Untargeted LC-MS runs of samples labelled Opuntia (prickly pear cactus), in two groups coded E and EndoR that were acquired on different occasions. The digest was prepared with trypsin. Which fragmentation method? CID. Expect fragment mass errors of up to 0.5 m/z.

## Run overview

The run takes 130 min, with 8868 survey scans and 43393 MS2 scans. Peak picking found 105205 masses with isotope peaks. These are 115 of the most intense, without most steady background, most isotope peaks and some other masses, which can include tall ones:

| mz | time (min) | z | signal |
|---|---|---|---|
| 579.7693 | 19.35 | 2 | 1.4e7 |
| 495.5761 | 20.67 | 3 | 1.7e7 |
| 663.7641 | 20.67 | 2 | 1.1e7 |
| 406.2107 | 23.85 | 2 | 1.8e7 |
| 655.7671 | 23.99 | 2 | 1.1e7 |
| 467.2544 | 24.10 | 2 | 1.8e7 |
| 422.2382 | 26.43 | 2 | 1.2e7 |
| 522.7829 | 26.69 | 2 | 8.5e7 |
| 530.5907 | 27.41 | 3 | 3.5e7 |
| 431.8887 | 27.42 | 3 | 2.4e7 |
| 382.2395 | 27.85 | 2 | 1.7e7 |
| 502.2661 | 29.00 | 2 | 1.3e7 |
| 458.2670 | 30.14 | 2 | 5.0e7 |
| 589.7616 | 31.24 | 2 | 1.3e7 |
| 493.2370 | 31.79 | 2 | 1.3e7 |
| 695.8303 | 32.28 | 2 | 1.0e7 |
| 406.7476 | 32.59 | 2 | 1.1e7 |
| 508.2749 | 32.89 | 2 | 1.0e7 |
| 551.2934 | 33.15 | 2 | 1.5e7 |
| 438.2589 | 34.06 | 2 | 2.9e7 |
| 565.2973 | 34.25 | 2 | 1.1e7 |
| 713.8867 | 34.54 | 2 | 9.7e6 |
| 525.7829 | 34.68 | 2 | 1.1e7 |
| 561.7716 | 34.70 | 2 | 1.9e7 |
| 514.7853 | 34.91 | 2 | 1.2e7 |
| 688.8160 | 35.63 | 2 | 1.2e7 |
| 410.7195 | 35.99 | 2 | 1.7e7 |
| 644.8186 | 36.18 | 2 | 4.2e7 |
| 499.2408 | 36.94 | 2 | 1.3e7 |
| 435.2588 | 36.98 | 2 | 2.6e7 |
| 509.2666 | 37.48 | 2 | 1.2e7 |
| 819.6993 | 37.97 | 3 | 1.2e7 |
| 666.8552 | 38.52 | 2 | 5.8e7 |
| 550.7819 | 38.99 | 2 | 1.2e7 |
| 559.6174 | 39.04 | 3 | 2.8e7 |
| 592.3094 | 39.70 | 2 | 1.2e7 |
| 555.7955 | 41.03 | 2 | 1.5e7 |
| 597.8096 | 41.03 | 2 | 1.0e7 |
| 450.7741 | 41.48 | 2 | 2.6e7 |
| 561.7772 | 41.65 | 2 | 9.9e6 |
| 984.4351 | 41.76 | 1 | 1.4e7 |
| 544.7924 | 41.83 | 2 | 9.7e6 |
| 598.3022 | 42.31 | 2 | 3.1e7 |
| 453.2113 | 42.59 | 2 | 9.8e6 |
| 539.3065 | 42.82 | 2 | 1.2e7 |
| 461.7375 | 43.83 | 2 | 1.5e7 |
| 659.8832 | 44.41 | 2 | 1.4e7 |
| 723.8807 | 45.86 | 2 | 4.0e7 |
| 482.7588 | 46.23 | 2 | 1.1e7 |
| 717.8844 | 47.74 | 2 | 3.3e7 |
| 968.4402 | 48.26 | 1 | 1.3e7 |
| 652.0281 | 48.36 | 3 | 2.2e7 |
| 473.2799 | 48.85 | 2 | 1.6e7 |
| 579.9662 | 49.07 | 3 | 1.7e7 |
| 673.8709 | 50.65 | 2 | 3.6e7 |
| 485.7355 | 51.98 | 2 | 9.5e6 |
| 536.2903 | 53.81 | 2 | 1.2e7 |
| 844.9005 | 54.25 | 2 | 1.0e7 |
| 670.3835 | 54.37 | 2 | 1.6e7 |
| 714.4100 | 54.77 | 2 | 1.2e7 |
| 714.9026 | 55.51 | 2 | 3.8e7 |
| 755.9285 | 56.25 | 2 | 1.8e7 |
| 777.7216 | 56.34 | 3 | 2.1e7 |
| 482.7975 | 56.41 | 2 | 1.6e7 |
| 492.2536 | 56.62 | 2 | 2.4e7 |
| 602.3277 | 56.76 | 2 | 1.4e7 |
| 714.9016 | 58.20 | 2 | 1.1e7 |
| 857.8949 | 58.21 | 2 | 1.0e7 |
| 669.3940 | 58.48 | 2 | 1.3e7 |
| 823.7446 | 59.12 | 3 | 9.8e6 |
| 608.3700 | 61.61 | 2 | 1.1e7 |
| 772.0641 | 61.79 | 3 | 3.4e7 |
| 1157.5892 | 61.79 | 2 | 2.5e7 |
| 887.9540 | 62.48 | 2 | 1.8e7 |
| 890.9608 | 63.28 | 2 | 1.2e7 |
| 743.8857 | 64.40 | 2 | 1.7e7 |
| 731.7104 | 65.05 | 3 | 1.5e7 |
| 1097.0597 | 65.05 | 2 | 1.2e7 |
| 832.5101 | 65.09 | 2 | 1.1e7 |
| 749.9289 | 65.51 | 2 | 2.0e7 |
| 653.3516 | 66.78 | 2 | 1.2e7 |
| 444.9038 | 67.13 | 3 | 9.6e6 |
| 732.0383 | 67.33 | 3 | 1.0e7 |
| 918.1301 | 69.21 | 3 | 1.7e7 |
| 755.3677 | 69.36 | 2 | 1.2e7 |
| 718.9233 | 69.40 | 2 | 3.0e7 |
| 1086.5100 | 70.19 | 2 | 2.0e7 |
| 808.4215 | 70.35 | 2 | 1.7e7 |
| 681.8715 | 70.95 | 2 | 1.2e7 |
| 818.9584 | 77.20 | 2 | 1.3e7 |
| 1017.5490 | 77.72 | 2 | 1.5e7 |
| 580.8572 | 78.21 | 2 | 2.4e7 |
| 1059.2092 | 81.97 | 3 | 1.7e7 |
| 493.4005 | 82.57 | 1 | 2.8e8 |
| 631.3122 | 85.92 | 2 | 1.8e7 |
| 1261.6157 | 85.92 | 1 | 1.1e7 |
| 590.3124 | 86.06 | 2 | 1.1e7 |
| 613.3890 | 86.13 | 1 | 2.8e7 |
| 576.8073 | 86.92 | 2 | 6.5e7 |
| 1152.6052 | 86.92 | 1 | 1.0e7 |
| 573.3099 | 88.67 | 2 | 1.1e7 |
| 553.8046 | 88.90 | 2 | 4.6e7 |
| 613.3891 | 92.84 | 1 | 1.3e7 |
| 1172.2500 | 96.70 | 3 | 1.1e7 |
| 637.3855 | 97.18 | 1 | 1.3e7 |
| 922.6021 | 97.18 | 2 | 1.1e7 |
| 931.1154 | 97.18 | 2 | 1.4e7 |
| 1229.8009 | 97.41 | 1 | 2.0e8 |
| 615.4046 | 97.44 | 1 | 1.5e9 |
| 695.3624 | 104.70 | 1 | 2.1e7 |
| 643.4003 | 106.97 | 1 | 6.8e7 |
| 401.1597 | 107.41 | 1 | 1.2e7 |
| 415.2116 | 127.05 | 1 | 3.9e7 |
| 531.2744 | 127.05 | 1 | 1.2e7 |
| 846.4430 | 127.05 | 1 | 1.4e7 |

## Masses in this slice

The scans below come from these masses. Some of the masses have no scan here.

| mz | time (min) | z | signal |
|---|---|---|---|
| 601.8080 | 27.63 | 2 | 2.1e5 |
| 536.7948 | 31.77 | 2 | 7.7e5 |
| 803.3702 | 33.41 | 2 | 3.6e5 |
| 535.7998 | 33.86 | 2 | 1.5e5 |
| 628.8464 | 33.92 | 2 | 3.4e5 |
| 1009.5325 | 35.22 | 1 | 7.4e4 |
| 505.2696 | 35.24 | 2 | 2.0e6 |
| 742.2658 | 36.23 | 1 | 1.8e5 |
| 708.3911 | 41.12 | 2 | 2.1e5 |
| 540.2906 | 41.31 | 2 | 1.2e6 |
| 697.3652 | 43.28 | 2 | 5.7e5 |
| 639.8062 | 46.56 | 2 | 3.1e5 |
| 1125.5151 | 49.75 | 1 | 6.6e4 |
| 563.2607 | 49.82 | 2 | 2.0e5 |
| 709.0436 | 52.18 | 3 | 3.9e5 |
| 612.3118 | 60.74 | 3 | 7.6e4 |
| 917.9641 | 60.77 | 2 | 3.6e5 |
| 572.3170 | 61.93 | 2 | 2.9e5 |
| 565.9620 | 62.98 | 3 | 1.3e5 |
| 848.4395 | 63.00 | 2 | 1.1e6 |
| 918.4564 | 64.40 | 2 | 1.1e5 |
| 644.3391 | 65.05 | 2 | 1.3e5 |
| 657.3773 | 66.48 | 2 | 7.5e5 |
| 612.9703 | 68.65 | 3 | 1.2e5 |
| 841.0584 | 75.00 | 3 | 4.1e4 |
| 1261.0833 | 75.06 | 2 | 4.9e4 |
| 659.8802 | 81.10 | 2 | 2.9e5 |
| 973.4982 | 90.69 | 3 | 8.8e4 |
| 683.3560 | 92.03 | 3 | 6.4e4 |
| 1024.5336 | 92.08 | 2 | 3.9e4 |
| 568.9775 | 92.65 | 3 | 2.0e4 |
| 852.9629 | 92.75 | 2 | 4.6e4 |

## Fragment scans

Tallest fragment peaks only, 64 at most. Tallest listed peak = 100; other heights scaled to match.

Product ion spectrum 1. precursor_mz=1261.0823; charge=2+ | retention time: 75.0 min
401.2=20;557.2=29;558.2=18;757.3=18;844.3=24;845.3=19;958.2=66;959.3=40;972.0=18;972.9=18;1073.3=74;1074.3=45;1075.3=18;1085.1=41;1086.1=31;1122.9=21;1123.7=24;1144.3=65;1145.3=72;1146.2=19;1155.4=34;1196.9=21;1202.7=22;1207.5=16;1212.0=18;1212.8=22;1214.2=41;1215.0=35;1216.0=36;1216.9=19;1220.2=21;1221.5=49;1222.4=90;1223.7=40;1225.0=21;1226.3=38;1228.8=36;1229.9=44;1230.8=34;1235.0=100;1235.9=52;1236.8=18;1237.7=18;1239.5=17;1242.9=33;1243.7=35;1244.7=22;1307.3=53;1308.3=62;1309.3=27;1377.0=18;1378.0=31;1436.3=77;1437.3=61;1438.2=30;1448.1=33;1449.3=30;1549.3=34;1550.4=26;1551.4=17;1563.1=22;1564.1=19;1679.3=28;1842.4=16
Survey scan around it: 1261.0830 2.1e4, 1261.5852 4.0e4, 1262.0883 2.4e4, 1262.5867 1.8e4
Match: FEQC[Carbamidomethyl]DYEIEYADGGSSLGVLLR [0.99]
Peak assignments: 401.2 is y3 | 557.2 is y5 | 757.3 is y7 | 844.3 is y8 | 958.2 is y10 | 1073.3 is y11 | 1144.3 is y12 | 1307.3 is y13 | 1436.3 is y14 | 1122.9 is y20²⁺ | 972.0 is b7 | 1085.1 is b8 | 1214.2 is b9 | 959.3 is y10 isotope | 1074.3 is y11 isotope | 1086.1 is b8 isotope | 1215.0 is b9 isotope | 1437.3 is y14 isotope

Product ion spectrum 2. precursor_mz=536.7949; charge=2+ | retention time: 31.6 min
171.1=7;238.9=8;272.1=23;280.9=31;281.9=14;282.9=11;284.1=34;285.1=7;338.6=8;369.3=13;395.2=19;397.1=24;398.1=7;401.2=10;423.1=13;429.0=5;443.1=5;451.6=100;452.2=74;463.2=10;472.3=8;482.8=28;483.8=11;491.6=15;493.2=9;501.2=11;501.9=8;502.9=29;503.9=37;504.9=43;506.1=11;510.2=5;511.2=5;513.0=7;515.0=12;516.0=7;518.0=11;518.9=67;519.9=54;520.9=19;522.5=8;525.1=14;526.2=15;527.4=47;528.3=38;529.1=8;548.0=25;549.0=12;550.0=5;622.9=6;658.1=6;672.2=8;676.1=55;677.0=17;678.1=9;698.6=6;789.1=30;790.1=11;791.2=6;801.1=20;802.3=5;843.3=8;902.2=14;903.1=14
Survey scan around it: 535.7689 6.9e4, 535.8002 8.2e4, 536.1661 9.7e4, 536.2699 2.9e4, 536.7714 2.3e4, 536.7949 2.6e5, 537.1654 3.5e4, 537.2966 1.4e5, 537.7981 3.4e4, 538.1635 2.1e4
Match: AVLLQM[Oxidation]EPR [0.99]
Peak assignments: 272.1 is y2 | 401.2 is y3 | 548.0 is y4 | 676.1 is y5 | 338.6 is y5²⁺ | 789.1 is y6 | 395.2 is y6²⁺ | 902.2 is y7 | 451.6 is y7²⁺ | 501.2 is y8²⁺ | 171.1 is b2 | 284.1 is b3 | 397.1 is b4 | 525.1 is b5 | 672.2 is b6 | 801.1 is b7 | 658.1 is y5-H2O | 527.4 is precursor-H2O²⁺ | 398.1 is b4 isotope | 549.0 is y4 isotope | 677.0 is y5 isotope | 790.1 is y6 isotope | 802.3 is b7 isotope

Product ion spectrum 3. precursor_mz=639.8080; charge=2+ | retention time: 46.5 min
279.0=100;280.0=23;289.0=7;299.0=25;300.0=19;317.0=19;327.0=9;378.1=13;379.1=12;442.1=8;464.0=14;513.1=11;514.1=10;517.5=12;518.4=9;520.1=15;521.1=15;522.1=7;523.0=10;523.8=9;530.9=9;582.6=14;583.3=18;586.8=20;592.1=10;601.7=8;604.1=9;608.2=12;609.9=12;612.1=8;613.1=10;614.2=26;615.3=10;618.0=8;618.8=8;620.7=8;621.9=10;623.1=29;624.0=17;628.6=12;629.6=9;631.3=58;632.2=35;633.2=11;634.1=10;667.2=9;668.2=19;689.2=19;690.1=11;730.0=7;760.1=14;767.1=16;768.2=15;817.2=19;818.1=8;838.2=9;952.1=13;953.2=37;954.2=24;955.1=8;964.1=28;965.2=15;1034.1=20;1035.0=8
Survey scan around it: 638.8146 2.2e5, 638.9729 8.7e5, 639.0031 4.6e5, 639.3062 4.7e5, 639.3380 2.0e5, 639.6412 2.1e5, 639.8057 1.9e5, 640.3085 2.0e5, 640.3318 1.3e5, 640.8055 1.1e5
Match: YYDAVM[Oxidation]PYLK [0.90]
Peak assignments: 520.1 is y4 | 667.2 is y5 | 327.0 is b2 | 442.1 is b3 | 513.1 is b4 | 612.1 is b5 | 299.0 is a2

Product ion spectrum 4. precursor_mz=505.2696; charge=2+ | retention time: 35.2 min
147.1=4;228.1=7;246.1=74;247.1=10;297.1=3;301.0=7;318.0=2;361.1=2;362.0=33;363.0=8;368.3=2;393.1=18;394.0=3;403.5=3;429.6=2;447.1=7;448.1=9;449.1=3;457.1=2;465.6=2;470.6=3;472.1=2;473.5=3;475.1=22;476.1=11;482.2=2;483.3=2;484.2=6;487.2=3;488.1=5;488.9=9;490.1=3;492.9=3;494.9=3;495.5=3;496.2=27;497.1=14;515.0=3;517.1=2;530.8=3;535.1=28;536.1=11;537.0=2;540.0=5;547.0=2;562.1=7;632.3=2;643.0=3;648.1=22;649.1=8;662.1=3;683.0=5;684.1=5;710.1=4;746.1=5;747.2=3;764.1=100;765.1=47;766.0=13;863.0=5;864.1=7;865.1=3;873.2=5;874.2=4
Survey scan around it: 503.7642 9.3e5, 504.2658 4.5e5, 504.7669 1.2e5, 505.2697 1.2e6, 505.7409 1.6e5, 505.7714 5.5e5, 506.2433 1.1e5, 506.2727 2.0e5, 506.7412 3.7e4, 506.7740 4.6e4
Match: [Gln->pyro-Glu]-QIHLSSDVK [0.99]
Peak assignments: 147.1 is y1 | 246.1 is y2 | 361.1 is y3 | 448.1 is y4 | 535.1 is y5 | 648.1 is y6 | 393.1 is y7²⁺ | 362.0 is b3 | 475.1 is b4 | 562.1 is b5 | 764.1 is b7 | 228.1 is y2-H2O | 517.1 is y5-H2O | 457.1 is b4-H2O | 746.1 is b7-H2O | 447.1 is a4 | 496.2 is precursor-H2O²⁺ | 363.0 is b3 isotope | 449.1 is y4 isotope | 536.1 is y5 isotope | 765.1 is b7 isotope

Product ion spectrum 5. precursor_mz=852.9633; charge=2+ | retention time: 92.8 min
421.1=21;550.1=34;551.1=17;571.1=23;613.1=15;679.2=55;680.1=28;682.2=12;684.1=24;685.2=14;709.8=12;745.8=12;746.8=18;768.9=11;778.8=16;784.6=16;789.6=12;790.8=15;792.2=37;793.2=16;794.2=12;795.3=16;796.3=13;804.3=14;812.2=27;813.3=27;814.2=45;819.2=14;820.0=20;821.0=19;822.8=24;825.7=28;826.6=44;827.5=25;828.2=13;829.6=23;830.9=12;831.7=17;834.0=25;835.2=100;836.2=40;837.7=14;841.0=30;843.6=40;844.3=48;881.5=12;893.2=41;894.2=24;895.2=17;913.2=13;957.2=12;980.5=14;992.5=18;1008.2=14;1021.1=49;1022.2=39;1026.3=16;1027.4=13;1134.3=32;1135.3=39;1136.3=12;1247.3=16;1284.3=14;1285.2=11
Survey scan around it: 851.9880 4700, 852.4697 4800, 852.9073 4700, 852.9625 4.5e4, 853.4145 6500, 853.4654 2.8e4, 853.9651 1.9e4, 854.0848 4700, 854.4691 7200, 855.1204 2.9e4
Match: ITDQLLQTLEEFVR [0.99]
Peak assignments: 421.1 is y3 | 550.1 is y4 | 679.2 is y5 | 792.2 is y6 | 893.2 is y7 | 1021.1 is y8 | 1134.3 is y9 | 1247.3 is y10 | 745.8 is y12²⁺ | 571.1 is b5 | 684.1 is b6 | 812.2 is b7 | 1026.3 is b9 | 844.3 is precursor-H2O²⁺ | 680.1 is y5 isotope | 685.2 is b6 isotope | 793.2 is y6 isotope | 894.2 is y7 isotope | 1022.2 is y8 isotope | 1027.4 is b9 isotope

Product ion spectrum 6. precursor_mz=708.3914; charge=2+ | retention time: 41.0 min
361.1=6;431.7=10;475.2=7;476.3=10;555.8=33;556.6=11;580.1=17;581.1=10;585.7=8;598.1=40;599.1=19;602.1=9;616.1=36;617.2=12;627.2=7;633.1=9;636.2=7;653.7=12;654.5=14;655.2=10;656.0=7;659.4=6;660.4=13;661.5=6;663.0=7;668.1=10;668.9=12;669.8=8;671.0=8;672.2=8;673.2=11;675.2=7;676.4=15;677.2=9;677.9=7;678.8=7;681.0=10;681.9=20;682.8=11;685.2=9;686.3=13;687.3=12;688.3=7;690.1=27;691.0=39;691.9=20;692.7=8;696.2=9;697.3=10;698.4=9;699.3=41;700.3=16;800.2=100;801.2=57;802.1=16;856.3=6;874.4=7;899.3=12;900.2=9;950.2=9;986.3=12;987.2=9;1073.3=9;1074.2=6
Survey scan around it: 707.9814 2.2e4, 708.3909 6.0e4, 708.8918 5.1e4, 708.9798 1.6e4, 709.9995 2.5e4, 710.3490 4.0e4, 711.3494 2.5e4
Match: LASASSVPEVQLSK [0.90]
Peak assignments: 475.2 is y4 | 800.2 is y7 | 899.3 is y8 | 986.3 is y9 | 1073.3 is y10 | 616.1 is b7 | 598.1 is b7-H2O | 685.2 is y6-H2O or a8 | 699.3 is precursor-H2O²⁺ | 599.1 is b7-H2O isotope | 617.2 is b7 isotope | 801.2 is y7 isotope | 987.2 is y9 isotope | 1074.2 is y10 isotope

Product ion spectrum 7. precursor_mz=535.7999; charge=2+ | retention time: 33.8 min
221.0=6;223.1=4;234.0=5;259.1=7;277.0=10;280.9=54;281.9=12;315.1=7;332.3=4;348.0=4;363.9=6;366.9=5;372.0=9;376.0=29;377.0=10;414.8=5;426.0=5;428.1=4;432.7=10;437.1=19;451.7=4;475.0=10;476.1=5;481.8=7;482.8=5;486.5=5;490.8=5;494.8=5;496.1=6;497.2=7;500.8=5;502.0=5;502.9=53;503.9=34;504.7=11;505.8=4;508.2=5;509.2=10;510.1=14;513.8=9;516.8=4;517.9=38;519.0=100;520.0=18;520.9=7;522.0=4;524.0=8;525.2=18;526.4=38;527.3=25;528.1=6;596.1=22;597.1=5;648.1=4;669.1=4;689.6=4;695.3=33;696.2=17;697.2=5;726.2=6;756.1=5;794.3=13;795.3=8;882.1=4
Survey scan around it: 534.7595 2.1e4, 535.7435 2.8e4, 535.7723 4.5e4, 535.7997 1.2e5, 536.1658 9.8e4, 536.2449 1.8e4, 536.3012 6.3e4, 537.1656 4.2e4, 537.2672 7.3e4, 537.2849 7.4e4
Match: M[Oxidation]EVVAPLPAK [0.70]; alternatively other [0.30]
Peak assignments: 315.1 is y3 | 428.1 is y4 | 525.2 is y5 | 596.1 is y6 | 695.3 is y7 | 794.3 is y8 | 277.0 is b2 | 376.0 is b3 | 475.0 is b4 | 756.1 is b7 | 508.2 is y5-NH3 | 526.4 is precursor-H2O²⁺ | 377.0 is b3 isotope | 597.1 is y6 isotope | 696.2 is y7 isotope | 795.3 is y8 isotope

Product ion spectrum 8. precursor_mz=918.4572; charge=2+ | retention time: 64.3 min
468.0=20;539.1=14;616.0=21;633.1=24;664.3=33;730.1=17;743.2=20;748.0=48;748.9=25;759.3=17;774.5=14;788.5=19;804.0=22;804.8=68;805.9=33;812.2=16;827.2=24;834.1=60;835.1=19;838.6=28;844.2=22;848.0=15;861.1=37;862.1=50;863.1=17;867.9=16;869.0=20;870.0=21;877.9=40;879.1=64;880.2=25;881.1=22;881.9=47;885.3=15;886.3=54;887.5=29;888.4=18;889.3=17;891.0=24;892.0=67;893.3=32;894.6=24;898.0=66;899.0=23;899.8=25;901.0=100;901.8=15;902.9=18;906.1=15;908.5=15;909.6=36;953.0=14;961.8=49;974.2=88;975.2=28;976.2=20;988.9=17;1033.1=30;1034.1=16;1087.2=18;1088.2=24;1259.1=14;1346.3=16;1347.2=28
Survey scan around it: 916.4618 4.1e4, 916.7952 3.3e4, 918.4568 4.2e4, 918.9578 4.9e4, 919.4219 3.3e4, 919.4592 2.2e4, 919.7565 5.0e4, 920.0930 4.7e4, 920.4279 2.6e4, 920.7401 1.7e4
Match: FN[Deamidated]NLSATILIDQGDADK [0.25]; alternatively FNN[Deamidated]LSATILIDQGDADK [0.25]; alternatively other [0.50]
The site of the modification is ambiguous.
Peak assignments under the best match: 633.1 is y6 | 748.0 is y7 | 861.1 is y8 | 974.2 is y9 | 1087.2 is y10 | 1346.3 is y13 | 862.1 is b8 | 1088.2 is b10 | 616.0 is y6-NH3 | 844.2 is b8-H2O | 730.1 is y14²⁺ or y7-H2O | 748.9 is y7 isotope | 863.1 is b8 isotope

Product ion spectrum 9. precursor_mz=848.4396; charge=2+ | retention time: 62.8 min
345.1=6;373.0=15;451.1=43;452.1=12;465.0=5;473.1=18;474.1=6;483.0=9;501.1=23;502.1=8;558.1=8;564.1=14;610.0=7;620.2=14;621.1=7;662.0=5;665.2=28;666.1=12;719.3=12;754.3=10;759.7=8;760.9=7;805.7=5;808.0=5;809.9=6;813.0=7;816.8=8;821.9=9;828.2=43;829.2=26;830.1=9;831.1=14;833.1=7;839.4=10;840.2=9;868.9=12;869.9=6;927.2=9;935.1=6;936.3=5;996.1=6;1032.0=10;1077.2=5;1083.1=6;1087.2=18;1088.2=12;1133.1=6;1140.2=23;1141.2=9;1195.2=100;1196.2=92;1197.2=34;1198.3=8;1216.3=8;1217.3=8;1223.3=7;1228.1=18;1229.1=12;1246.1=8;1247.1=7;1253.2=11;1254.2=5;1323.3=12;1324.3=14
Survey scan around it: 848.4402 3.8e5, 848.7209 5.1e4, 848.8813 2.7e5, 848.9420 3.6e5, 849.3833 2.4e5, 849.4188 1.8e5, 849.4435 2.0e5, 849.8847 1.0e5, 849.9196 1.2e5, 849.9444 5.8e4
Match: STALQPYSEVFGLQR [0.99]
Peak assignments: 473.1 is y4 | 620.2 is y5 | 719.3 is y6 | 1195.2 is y10 | 754.3 is y13²⁺ | 373.0 is b4 | 501.1 is b5 | 1223.3 is b11 | 483.0 is b5-H2O | 345.1 is a4 | 839.4 is precursor-H2O²⁺ | 474.1 is y4 isotope | 502.1 is b5 isotope | 621.1 is y5 isotope | 1196.2 is y10 isotope

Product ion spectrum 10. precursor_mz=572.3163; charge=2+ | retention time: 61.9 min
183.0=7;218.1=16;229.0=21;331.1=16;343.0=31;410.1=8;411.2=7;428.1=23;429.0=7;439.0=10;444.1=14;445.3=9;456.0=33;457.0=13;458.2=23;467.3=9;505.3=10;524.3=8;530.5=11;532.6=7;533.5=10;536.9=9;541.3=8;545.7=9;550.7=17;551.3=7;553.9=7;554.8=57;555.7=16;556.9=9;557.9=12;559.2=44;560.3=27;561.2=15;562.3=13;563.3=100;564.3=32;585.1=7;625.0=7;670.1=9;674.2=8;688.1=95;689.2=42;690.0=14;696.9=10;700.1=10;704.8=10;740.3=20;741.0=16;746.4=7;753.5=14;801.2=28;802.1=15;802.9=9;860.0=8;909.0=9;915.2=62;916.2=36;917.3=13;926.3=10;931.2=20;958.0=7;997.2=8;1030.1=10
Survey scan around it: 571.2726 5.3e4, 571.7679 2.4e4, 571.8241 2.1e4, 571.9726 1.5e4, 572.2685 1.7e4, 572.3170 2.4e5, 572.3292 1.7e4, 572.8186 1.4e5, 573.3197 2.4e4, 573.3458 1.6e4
Match: LDNLEDLLAK [0.99]
Peak assignments: 218.1 is y2 | 331.1 is y3 | 444.1 is y4 | 559.2 is y5 | 688.1 is y6 | 801.2 is y7 | 915.2 is y8 | 458.2 is y8²⁺ | 229.0 is b2 | 343.0 is b3 | 456.0 is b4 | 585.1 is b5 | 700.1 is b6 | 926.3 is b8 | 997.2 is b9 | 541.3 is y5-H2O | 439.0 is b4-NH3 | 428.1 is a4 | 563.3 is precursor-H2O²⁺ | 457.0 is b4 isotope | 689.2 is y6 isotope | 802.1 is y7 isotope | 916.2 is y8 isotope

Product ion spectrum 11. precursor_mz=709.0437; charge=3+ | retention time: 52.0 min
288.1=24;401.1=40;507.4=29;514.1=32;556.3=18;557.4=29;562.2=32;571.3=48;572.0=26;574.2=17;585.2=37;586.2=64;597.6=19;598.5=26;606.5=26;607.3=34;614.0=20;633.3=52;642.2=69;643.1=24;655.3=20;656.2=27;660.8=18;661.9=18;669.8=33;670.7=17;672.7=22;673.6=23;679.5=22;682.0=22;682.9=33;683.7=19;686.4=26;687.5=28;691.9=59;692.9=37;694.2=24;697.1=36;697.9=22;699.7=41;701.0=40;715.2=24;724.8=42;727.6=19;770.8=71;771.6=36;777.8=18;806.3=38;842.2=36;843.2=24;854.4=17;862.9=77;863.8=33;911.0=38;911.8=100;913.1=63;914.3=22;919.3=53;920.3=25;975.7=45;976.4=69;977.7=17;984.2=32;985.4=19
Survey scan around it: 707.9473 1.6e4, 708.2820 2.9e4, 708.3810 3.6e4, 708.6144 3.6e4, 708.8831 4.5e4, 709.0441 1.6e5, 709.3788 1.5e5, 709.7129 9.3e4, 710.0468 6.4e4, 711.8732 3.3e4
Match: unidentified

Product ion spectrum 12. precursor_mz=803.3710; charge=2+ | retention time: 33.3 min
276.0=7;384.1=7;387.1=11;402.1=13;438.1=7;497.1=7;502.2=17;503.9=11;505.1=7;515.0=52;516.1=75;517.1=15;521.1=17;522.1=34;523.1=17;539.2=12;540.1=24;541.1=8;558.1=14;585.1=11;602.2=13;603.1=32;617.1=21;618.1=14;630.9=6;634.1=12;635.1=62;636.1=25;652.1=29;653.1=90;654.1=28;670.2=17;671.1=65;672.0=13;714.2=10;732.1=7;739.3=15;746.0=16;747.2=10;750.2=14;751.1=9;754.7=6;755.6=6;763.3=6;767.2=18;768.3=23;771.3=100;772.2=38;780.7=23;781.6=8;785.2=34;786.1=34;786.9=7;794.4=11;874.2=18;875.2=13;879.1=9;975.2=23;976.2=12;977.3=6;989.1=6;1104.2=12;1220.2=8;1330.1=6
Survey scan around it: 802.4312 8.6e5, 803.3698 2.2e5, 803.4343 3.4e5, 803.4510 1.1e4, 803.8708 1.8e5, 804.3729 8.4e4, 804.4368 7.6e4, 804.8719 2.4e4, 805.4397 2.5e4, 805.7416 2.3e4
Match: [Gln->pyro-Glu]-QKM[Oxidation]DETGAELVEEK [0.99]
Peak assignments: 276.0 is y2 | 503.9 is y4 | 617.1 is y5 | 746.0 is y6 | 874.2 is y8 | 975.2 is y9 | 1104.2 is y10 | 387.1 is b3 | 502.2 is b4 | 630.9 is b5 | 732.1 is b6 | 989.1 is b9 | 714.2 is b6-H2O | 603.1 is a5 | 794.4 is precursor-H2O²⁺ | 747.2 is y6 isotope | 976.2 is y9 isotope

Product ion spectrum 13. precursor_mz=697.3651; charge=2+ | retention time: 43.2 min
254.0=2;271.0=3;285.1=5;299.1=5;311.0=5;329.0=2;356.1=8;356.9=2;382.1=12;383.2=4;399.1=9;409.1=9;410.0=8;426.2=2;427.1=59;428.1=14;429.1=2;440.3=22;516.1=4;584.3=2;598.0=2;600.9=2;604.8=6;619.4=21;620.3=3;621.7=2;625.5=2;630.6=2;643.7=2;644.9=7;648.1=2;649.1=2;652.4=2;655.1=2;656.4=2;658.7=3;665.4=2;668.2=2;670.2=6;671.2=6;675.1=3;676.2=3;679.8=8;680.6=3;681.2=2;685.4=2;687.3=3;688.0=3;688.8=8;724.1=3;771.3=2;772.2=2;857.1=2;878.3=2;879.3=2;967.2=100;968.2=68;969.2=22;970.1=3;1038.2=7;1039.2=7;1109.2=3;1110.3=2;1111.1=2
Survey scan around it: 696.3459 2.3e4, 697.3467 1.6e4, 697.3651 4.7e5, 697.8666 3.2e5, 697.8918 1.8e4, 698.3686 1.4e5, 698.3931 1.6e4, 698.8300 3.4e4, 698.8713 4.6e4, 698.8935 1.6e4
Match: GVQAAPVTNFYAR [0.99]
Peak assignments: 670.2 is y5 | 967.2 is y8 | 619.4 is y11²⁺ | 285.1 is b3 | 356.1 is b4 | 427.1 is b5 | 724.1 is b8 | 399.1 is a5 | 409.1 is y3 or b5-H2O | 356.9 is b4 isotope | 428.1 is b5 isotope | 968.2 is y8 isotope

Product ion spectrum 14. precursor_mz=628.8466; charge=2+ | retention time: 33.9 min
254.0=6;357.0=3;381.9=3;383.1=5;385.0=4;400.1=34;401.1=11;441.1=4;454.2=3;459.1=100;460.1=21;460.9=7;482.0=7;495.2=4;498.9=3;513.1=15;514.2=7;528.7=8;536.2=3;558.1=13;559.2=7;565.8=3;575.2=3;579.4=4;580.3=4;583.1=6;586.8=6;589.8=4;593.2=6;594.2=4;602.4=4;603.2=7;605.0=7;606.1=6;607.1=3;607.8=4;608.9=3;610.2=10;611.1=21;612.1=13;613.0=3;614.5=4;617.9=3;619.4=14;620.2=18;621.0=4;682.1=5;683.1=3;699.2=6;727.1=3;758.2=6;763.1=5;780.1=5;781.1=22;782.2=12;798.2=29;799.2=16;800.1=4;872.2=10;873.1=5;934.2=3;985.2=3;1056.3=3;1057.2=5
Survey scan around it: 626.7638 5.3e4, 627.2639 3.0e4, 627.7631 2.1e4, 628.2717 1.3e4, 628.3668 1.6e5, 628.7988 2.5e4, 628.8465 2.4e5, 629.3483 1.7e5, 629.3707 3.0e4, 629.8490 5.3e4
Match: VTALNEAVPGSAK [0.99]
Peak assignments: 459.1 is y5 | 558.1 is y6 | 758.2 is y8 | 872.2 is y9 | 1056.3 is y11 | 528.7 is y11²⁺ | 385.0 is b4 | 699.2 is b7 | 798.2 is b8 | 441.1 is y5-H2O | 254.0 is b3-H2O | 482.0 is b5-NH3 | 610.2 is b6-H2O | 682.1 is b7-NH3 | 781.1 is b8-NH3 | 357.0 is a4 | 611.1 is b6-NH3 or y7-H2O | 460.1 is y5 isotope | 782.2 is b8-NH3 isotope | 799.2 is b8 isotope | 873.1 is y9 isotope

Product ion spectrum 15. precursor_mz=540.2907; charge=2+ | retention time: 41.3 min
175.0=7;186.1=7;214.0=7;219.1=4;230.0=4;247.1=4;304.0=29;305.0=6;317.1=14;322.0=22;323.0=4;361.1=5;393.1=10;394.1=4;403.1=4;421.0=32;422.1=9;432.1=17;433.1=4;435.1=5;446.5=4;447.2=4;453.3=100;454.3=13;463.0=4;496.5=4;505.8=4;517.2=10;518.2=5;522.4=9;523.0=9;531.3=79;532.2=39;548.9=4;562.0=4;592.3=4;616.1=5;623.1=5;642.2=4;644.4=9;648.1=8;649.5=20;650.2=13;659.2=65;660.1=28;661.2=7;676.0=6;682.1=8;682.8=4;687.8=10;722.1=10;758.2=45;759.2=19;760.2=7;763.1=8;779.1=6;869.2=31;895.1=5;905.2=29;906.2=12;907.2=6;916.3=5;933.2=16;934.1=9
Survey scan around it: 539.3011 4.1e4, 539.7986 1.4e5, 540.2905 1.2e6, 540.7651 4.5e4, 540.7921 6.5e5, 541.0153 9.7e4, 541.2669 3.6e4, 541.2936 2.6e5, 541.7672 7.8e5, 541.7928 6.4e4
Match: SSFVQVDGIK [0.99]
Peak assignments: 317.1 is y3 | 432.1 is y4 | 659.2 is y6 | 758.2 is y7 | 905.2 is y8 | 453.3 is y8²⁺ | 175.0 is b2 | 322.0 is b3 | 421.0 is b4 | 648.1 is b6 | 763.1 is b7 | 933.2 is b9 | 642.2 is y6-NH3 | 304.0 is b3-H2O | 403.1 is b4-H2O | 916.3 is b9-NH3 | 393.1 is a4 | 422.1 is b4 isotope | 433.1 is y4 isotope | 660.1 is y6 isotope | 759.2 is y7 isotope | 906.2 is y8 isotope | 934.1 is b9 isotope

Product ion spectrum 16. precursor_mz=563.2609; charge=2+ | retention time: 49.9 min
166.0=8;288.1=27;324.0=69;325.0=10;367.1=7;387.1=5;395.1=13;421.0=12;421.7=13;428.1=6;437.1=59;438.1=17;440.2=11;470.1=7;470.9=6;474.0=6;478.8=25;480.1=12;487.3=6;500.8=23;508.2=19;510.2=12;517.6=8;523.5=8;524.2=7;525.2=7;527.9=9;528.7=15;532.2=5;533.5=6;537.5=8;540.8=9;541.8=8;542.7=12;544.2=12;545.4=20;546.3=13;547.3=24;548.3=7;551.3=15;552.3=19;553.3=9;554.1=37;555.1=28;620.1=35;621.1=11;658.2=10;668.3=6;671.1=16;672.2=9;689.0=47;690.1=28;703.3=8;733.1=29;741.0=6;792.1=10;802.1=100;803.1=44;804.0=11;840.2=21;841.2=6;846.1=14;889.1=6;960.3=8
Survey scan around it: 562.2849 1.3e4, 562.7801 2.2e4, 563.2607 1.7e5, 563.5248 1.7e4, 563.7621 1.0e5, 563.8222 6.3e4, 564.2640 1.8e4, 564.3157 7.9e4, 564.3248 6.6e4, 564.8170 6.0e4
Match: VFSPEEISAM[Oxidation] [0.95]
Peak assignments: 166.0 is y1 | 324.0 is y3 | 437.1 is y4 | 792.1 is y7 | 689.0 is b6 | 802.1 is b7 | 889.1 is b8 | 960.3 is b9 | 671.1 is b6-H2O | 532.2 is a5 | 554.1 is precursor-H2O²⁺ | 438.1 is y4 isotope | 672.2 is b6-H2O isotope | 690.1 is b6 isotope | 803.1 is b7 isotope

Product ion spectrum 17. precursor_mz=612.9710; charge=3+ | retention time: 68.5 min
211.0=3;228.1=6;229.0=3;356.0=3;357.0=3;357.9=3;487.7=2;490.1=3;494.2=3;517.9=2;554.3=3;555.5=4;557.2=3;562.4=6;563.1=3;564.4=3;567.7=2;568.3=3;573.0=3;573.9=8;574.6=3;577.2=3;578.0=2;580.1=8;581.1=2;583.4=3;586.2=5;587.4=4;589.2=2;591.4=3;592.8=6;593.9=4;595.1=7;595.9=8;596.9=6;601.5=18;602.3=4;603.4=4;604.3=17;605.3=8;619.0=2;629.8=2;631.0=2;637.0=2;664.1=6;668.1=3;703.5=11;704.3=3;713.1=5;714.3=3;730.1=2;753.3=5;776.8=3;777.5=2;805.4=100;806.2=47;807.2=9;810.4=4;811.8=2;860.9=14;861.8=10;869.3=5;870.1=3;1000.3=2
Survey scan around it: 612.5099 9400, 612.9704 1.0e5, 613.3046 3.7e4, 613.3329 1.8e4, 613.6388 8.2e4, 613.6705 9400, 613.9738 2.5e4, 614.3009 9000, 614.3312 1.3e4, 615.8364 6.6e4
Match: VQGFAVFDYYHLYSK [0.95]
Peak assignments: 810.4 is y6 | 703.5 is y11²⁺ | 805.4 is y13²⁺ | 228.1 is b2 | 573.9 is y14-H2O³⁺ | 860.9 is y14-NH3²⁺ or y14-H2O²⁺

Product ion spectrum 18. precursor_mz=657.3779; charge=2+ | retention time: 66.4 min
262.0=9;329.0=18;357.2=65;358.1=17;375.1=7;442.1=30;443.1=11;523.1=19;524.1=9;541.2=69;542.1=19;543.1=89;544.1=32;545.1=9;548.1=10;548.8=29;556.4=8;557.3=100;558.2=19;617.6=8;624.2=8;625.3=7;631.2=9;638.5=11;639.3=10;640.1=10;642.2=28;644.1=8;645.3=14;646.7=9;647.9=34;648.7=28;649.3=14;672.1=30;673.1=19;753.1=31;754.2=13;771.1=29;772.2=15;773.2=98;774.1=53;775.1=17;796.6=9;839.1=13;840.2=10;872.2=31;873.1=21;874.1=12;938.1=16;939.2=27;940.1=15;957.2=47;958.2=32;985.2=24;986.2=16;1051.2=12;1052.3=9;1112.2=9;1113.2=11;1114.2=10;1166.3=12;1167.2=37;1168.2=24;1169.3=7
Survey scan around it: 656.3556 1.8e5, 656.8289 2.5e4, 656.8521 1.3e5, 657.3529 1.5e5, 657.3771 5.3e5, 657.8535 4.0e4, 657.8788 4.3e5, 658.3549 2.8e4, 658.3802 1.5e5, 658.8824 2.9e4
Match: SIQLVTEWPIK [0.99]
Peak assignments: 357.2 is y3 | 543.1 is y4 | 672.1 is y5 | 773.2 is y6 | 872.2 is y7 | 985.2 is y8 | 1113.2 is y9 | 557.3 is y9²⁺ | 329.0 is b3 | 442.1 is b4 | 541.2 is b5 | 642.2 is b6 | 771.1 is b7 | 957.2 is b8 | 1167.2 is b10 | 523.1 is b5-H2O | 624.2 is b6-H2O | 753.1 is b7-H2O | 939.2 is b8-H2O | 647.9 is precursor-H2O²⁺ | 358.1 is y3 isotope | 443.1 is b4 isotope | 542.1 is b5 isotope | 544.1 is y4 isotope | 772.2 is b7 isotope | 774.1 is y6 isotope | 873.1 is y7 isotope | 940.1 is b8-H2O isotope | 958.2 is b8 isotope | 986.2 is y8 isotope | 1114.2 is y9 isotope | 1168.2 is b10 isotope

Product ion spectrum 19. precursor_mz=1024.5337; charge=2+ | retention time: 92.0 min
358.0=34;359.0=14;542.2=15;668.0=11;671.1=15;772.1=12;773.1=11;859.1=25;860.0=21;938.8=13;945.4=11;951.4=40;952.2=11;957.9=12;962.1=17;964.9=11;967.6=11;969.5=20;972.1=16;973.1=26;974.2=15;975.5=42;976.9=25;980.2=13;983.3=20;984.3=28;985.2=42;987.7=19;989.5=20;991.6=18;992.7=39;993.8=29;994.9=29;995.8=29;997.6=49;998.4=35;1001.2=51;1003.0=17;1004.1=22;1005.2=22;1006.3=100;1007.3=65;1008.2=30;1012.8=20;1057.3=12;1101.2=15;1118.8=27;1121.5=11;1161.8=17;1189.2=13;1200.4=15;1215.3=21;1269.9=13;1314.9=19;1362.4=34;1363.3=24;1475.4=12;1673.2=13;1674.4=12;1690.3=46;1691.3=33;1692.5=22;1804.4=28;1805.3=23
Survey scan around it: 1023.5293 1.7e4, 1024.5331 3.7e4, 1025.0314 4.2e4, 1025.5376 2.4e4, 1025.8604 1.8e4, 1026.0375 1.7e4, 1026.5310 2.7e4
Match: SDLLGSLFNELSTEAINPK [0.85]; alternatively other [0.15]
Peak assignments: 358.0 is y3 | 542.2 is y5 | 671.1 is y6 | 772.1 is y7 | 859.1 is y8 | 1101.2 is y10 | 1215.3 is y11 | 1362.4 is y12 | 1475.4 is y13 | 1189.2 is b11 | 668.0 is b7-H2O | 1363.3 is y12 isotope

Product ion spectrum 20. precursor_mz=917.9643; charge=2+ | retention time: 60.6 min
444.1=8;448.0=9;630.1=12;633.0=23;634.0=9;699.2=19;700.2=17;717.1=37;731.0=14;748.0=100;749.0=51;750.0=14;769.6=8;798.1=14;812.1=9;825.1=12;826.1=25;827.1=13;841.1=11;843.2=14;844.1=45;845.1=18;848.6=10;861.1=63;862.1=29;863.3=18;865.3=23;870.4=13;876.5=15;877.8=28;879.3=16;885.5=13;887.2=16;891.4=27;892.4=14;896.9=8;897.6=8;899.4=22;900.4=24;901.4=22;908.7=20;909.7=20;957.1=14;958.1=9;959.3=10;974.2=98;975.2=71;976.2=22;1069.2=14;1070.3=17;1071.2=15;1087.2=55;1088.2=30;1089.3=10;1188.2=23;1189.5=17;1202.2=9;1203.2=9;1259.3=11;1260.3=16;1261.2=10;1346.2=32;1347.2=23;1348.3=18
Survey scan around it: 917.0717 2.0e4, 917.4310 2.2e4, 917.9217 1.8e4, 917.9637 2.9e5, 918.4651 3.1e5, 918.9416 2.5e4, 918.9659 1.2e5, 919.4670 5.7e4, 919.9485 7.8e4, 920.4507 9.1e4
Match: FNNLSATILIDQGDADK [0.99]
Peak assignments: 448.0 is y4 | 633.0 is y6 | 974.2 is y9 | 1087.2 is y10 | 1188.2 is y11 | 1259.3 is y12 | 1346.2 is y13 | 1202.2 is b11 | 1070.3 is b10-NH3 | 630.1 is y12²⁺ or b6-NH3 | 731.0 is b7-NH3 or y7-NH3 | 748.0 is y7 or b7 | 844.1 is y16²⁺ or b8-NH3 | 861.1 is y8 or b8 | 957.1 is y9-NH3 or b9-NH3 | 1069.2 is y10-H2O or b10-H2O | 908.7 is precursor-H2O²⁺ | 634.0 is y6 isotope | 975.2 is y9 isotope | 1071.2 is b10-NH3 isotope | 1088.2 is y10 isotope | 1347.2 is y13 isotope

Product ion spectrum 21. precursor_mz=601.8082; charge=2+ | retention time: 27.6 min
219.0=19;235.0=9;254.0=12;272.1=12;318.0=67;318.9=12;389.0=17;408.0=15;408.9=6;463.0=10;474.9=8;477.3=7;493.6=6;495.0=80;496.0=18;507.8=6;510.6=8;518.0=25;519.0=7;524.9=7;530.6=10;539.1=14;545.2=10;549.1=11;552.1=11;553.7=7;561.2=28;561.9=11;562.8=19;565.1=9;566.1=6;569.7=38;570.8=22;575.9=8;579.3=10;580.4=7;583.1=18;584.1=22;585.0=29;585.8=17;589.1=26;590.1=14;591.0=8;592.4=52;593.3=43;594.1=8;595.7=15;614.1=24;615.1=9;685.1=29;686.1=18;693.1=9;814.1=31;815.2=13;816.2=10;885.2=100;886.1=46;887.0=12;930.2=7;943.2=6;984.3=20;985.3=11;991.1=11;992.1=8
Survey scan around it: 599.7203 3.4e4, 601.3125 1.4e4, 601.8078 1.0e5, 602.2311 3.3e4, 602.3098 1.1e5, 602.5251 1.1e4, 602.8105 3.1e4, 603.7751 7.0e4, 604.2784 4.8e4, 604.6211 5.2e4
Match: M[Oxidation]AVAEAPQEIK [0.99]
Peak assignments: 614.1 is y5 | 685.1 is y6 | 885.2 is y8 | 984.3 is y9 | 219.0 is b2 | 318.0 is b3 | 518.0 is b5 | 589.1 is b6 | 943.2 is b9 | 389.0 is b4 or y3 | 814.1 is y7 or b8 | 592.4 is precursor-H2O²⁺ | 519.0 is b5 isotope | 615.1 is y5 isotope | 886.1 is y8 isotope | 985.3 is y9 isotope

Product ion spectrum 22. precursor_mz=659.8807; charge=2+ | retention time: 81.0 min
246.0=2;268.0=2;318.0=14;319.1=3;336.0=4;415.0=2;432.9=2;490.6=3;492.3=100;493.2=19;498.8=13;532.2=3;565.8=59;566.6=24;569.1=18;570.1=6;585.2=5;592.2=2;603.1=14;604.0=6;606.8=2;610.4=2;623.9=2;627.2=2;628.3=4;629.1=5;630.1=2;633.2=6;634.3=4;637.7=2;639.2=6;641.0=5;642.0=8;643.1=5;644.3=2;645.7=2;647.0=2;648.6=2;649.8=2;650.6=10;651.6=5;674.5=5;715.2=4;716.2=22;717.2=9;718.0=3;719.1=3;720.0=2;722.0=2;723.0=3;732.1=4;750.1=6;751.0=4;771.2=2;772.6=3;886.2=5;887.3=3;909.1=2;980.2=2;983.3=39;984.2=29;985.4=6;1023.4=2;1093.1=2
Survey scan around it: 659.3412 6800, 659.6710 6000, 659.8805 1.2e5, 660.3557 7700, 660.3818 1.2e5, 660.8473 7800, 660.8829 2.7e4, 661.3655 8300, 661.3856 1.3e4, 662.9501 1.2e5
Match: TSFPGLFPLLAR [0.99]
Peak assignments: 569.1 is y5 | 716.2 is y6 | 983.3 is y9 | 492.3 is y9²⁺ | 565.8 is y10²⁺ | 336.0 is b3 | 432.9 is b4 | 603.1 is b6 | 750.1 is b7 | 318.0 is b3-H2O | 415.0 is b4-H2O | 732.1 is b7-H2O | 650.6 is precursor-H2O²⁺ | 570.1 is y5 isotope | 604.0 is b6 isotope | 717.2 is y6 isotope | 984.2 is y9 isotope

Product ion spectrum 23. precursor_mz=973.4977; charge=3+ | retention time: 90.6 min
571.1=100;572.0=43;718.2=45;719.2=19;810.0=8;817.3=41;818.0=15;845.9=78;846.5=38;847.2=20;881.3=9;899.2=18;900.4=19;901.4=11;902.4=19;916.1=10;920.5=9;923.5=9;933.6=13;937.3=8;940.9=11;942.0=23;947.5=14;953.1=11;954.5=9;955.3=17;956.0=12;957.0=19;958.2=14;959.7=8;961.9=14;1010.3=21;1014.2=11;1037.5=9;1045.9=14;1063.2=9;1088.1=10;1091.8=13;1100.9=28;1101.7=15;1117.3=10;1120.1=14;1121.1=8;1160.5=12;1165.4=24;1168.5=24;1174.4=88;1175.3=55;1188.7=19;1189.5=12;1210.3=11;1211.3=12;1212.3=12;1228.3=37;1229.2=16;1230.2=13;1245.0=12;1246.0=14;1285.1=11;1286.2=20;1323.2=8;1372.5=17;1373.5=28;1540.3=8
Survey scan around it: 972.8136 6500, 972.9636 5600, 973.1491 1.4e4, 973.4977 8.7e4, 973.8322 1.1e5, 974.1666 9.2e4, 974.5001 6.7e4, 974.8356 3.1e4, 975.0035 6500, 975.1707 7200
Match: TATGVLGDLADTLGPSAGSM[Oxidation]IQQFPLWR [0.99]
Peak assignments: 571.1 is y4 | 718.2 is y5 | 817.3 is y14²⁺ | 845.9 is y15²⁺ | 902.4 is y16²⁺ | 953.1 is y17²⁺ | 1010.3 is y18²⁺ | 1045.9 is y19²⁺ | 1188.7 is y22²⁺ | 1245.0 is y23²⁺ | 1323.2 is y25²⁺ | 1373.5 is y26²⁺ | 899.2 is b10 | 1014.2 is b11 | 1228.3 is b13 | 1100.9 is b23²⁺ | 1174.4 is b24²⁺ | 1372.5 is b27²⁺ | 881.3 is b10-H2O | 1165.4 is b24-H2O²⁺ | 572.0 is y4 isotope | 719.2 is y5 isotope | 1229.2 is b13 isotope

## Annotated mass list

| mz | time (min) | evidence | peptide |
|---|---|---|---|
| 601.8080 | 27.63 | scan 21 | M[Oxidation]AVAEAPQEIK |
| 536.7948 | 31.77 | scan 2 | AVLLQM[Oxidation]EPR |
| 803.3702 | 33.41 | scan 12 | [Gln->pyro-Glu]-QKM[Oxidation]DETGAELVEEK |
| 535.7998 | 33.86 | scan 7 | M[Oxidation]EVVAPLPAK (uncertain) |
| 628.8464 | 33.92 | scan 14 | VTALNEAVPGSAK |
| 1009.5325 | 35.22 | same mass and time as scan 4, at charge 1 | [Gln->pyro-Glu]-QIHLSSDVK |
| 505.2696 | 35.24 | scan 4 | [Gln->pyro-Glu]-QIHLSSDVK |
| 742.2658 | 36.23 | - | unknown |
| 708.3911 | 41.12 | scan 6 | LASASSVPEVQLSK |
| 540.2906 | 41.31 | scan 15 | SSFVQVDGIK |
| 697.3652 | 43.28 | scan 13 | GVQAAPVTNFYAR |
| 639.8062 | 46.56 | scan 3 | YYDAVM[Oxidation]PYLK |
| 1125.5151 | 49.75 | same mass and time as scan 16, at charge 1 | VFSPEEISAM[Oxidation] |
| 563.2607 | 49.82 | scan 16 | VFSPEEISAM[Oxidation] |
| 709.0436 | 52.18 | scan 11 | unknown |
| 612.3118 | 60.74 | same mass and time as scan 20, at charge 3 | FNNLSATILIDQGDADK |
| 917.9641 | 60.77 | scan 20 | FNNLSATILIDQGDADK |
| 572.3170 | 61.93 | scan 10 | LDNLEDLLAK |
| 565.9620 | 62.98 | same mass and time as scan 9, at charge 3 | STALQPYSEVFGLQR |
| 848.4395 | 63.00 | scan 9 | STALQPYSEVFGLQR |
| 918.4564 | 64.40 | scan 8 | FN[Deamidated]NLSATILIDQGDADK (only a guess) |
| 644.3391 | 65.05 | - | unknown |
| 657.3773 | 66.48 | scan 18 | SIQLVTEWPIK |
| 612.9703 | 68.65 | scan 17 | VQGFAVFDYYHLYSK |
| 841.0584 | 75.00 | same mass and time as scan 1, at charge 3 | FEQC[Carbamidomethyl]DYEIEYADGGSSLGVLLR |
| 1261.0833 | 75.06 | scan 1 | FEQC[Carbamidomethyl]DYEIEYADGGSSLGVLLR |
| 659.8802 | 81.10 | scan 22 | TSFPGLFPLLAR |
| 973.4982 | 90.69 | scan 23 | TATGVLGDLADTLGPSAGSM[Oxidation]IQQFPLWR |
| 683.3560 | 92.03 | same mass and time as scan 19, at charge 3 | SDLLGSLFNELSTEAINPK |
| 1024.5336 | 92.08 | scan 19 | SDLLGSLFNELSTEAINPK |
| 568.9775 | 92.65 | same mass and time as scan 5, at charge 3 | ITDQLLQTLEEFVR |
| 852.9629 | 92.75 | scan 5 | ITDQLLQTLEEFVR |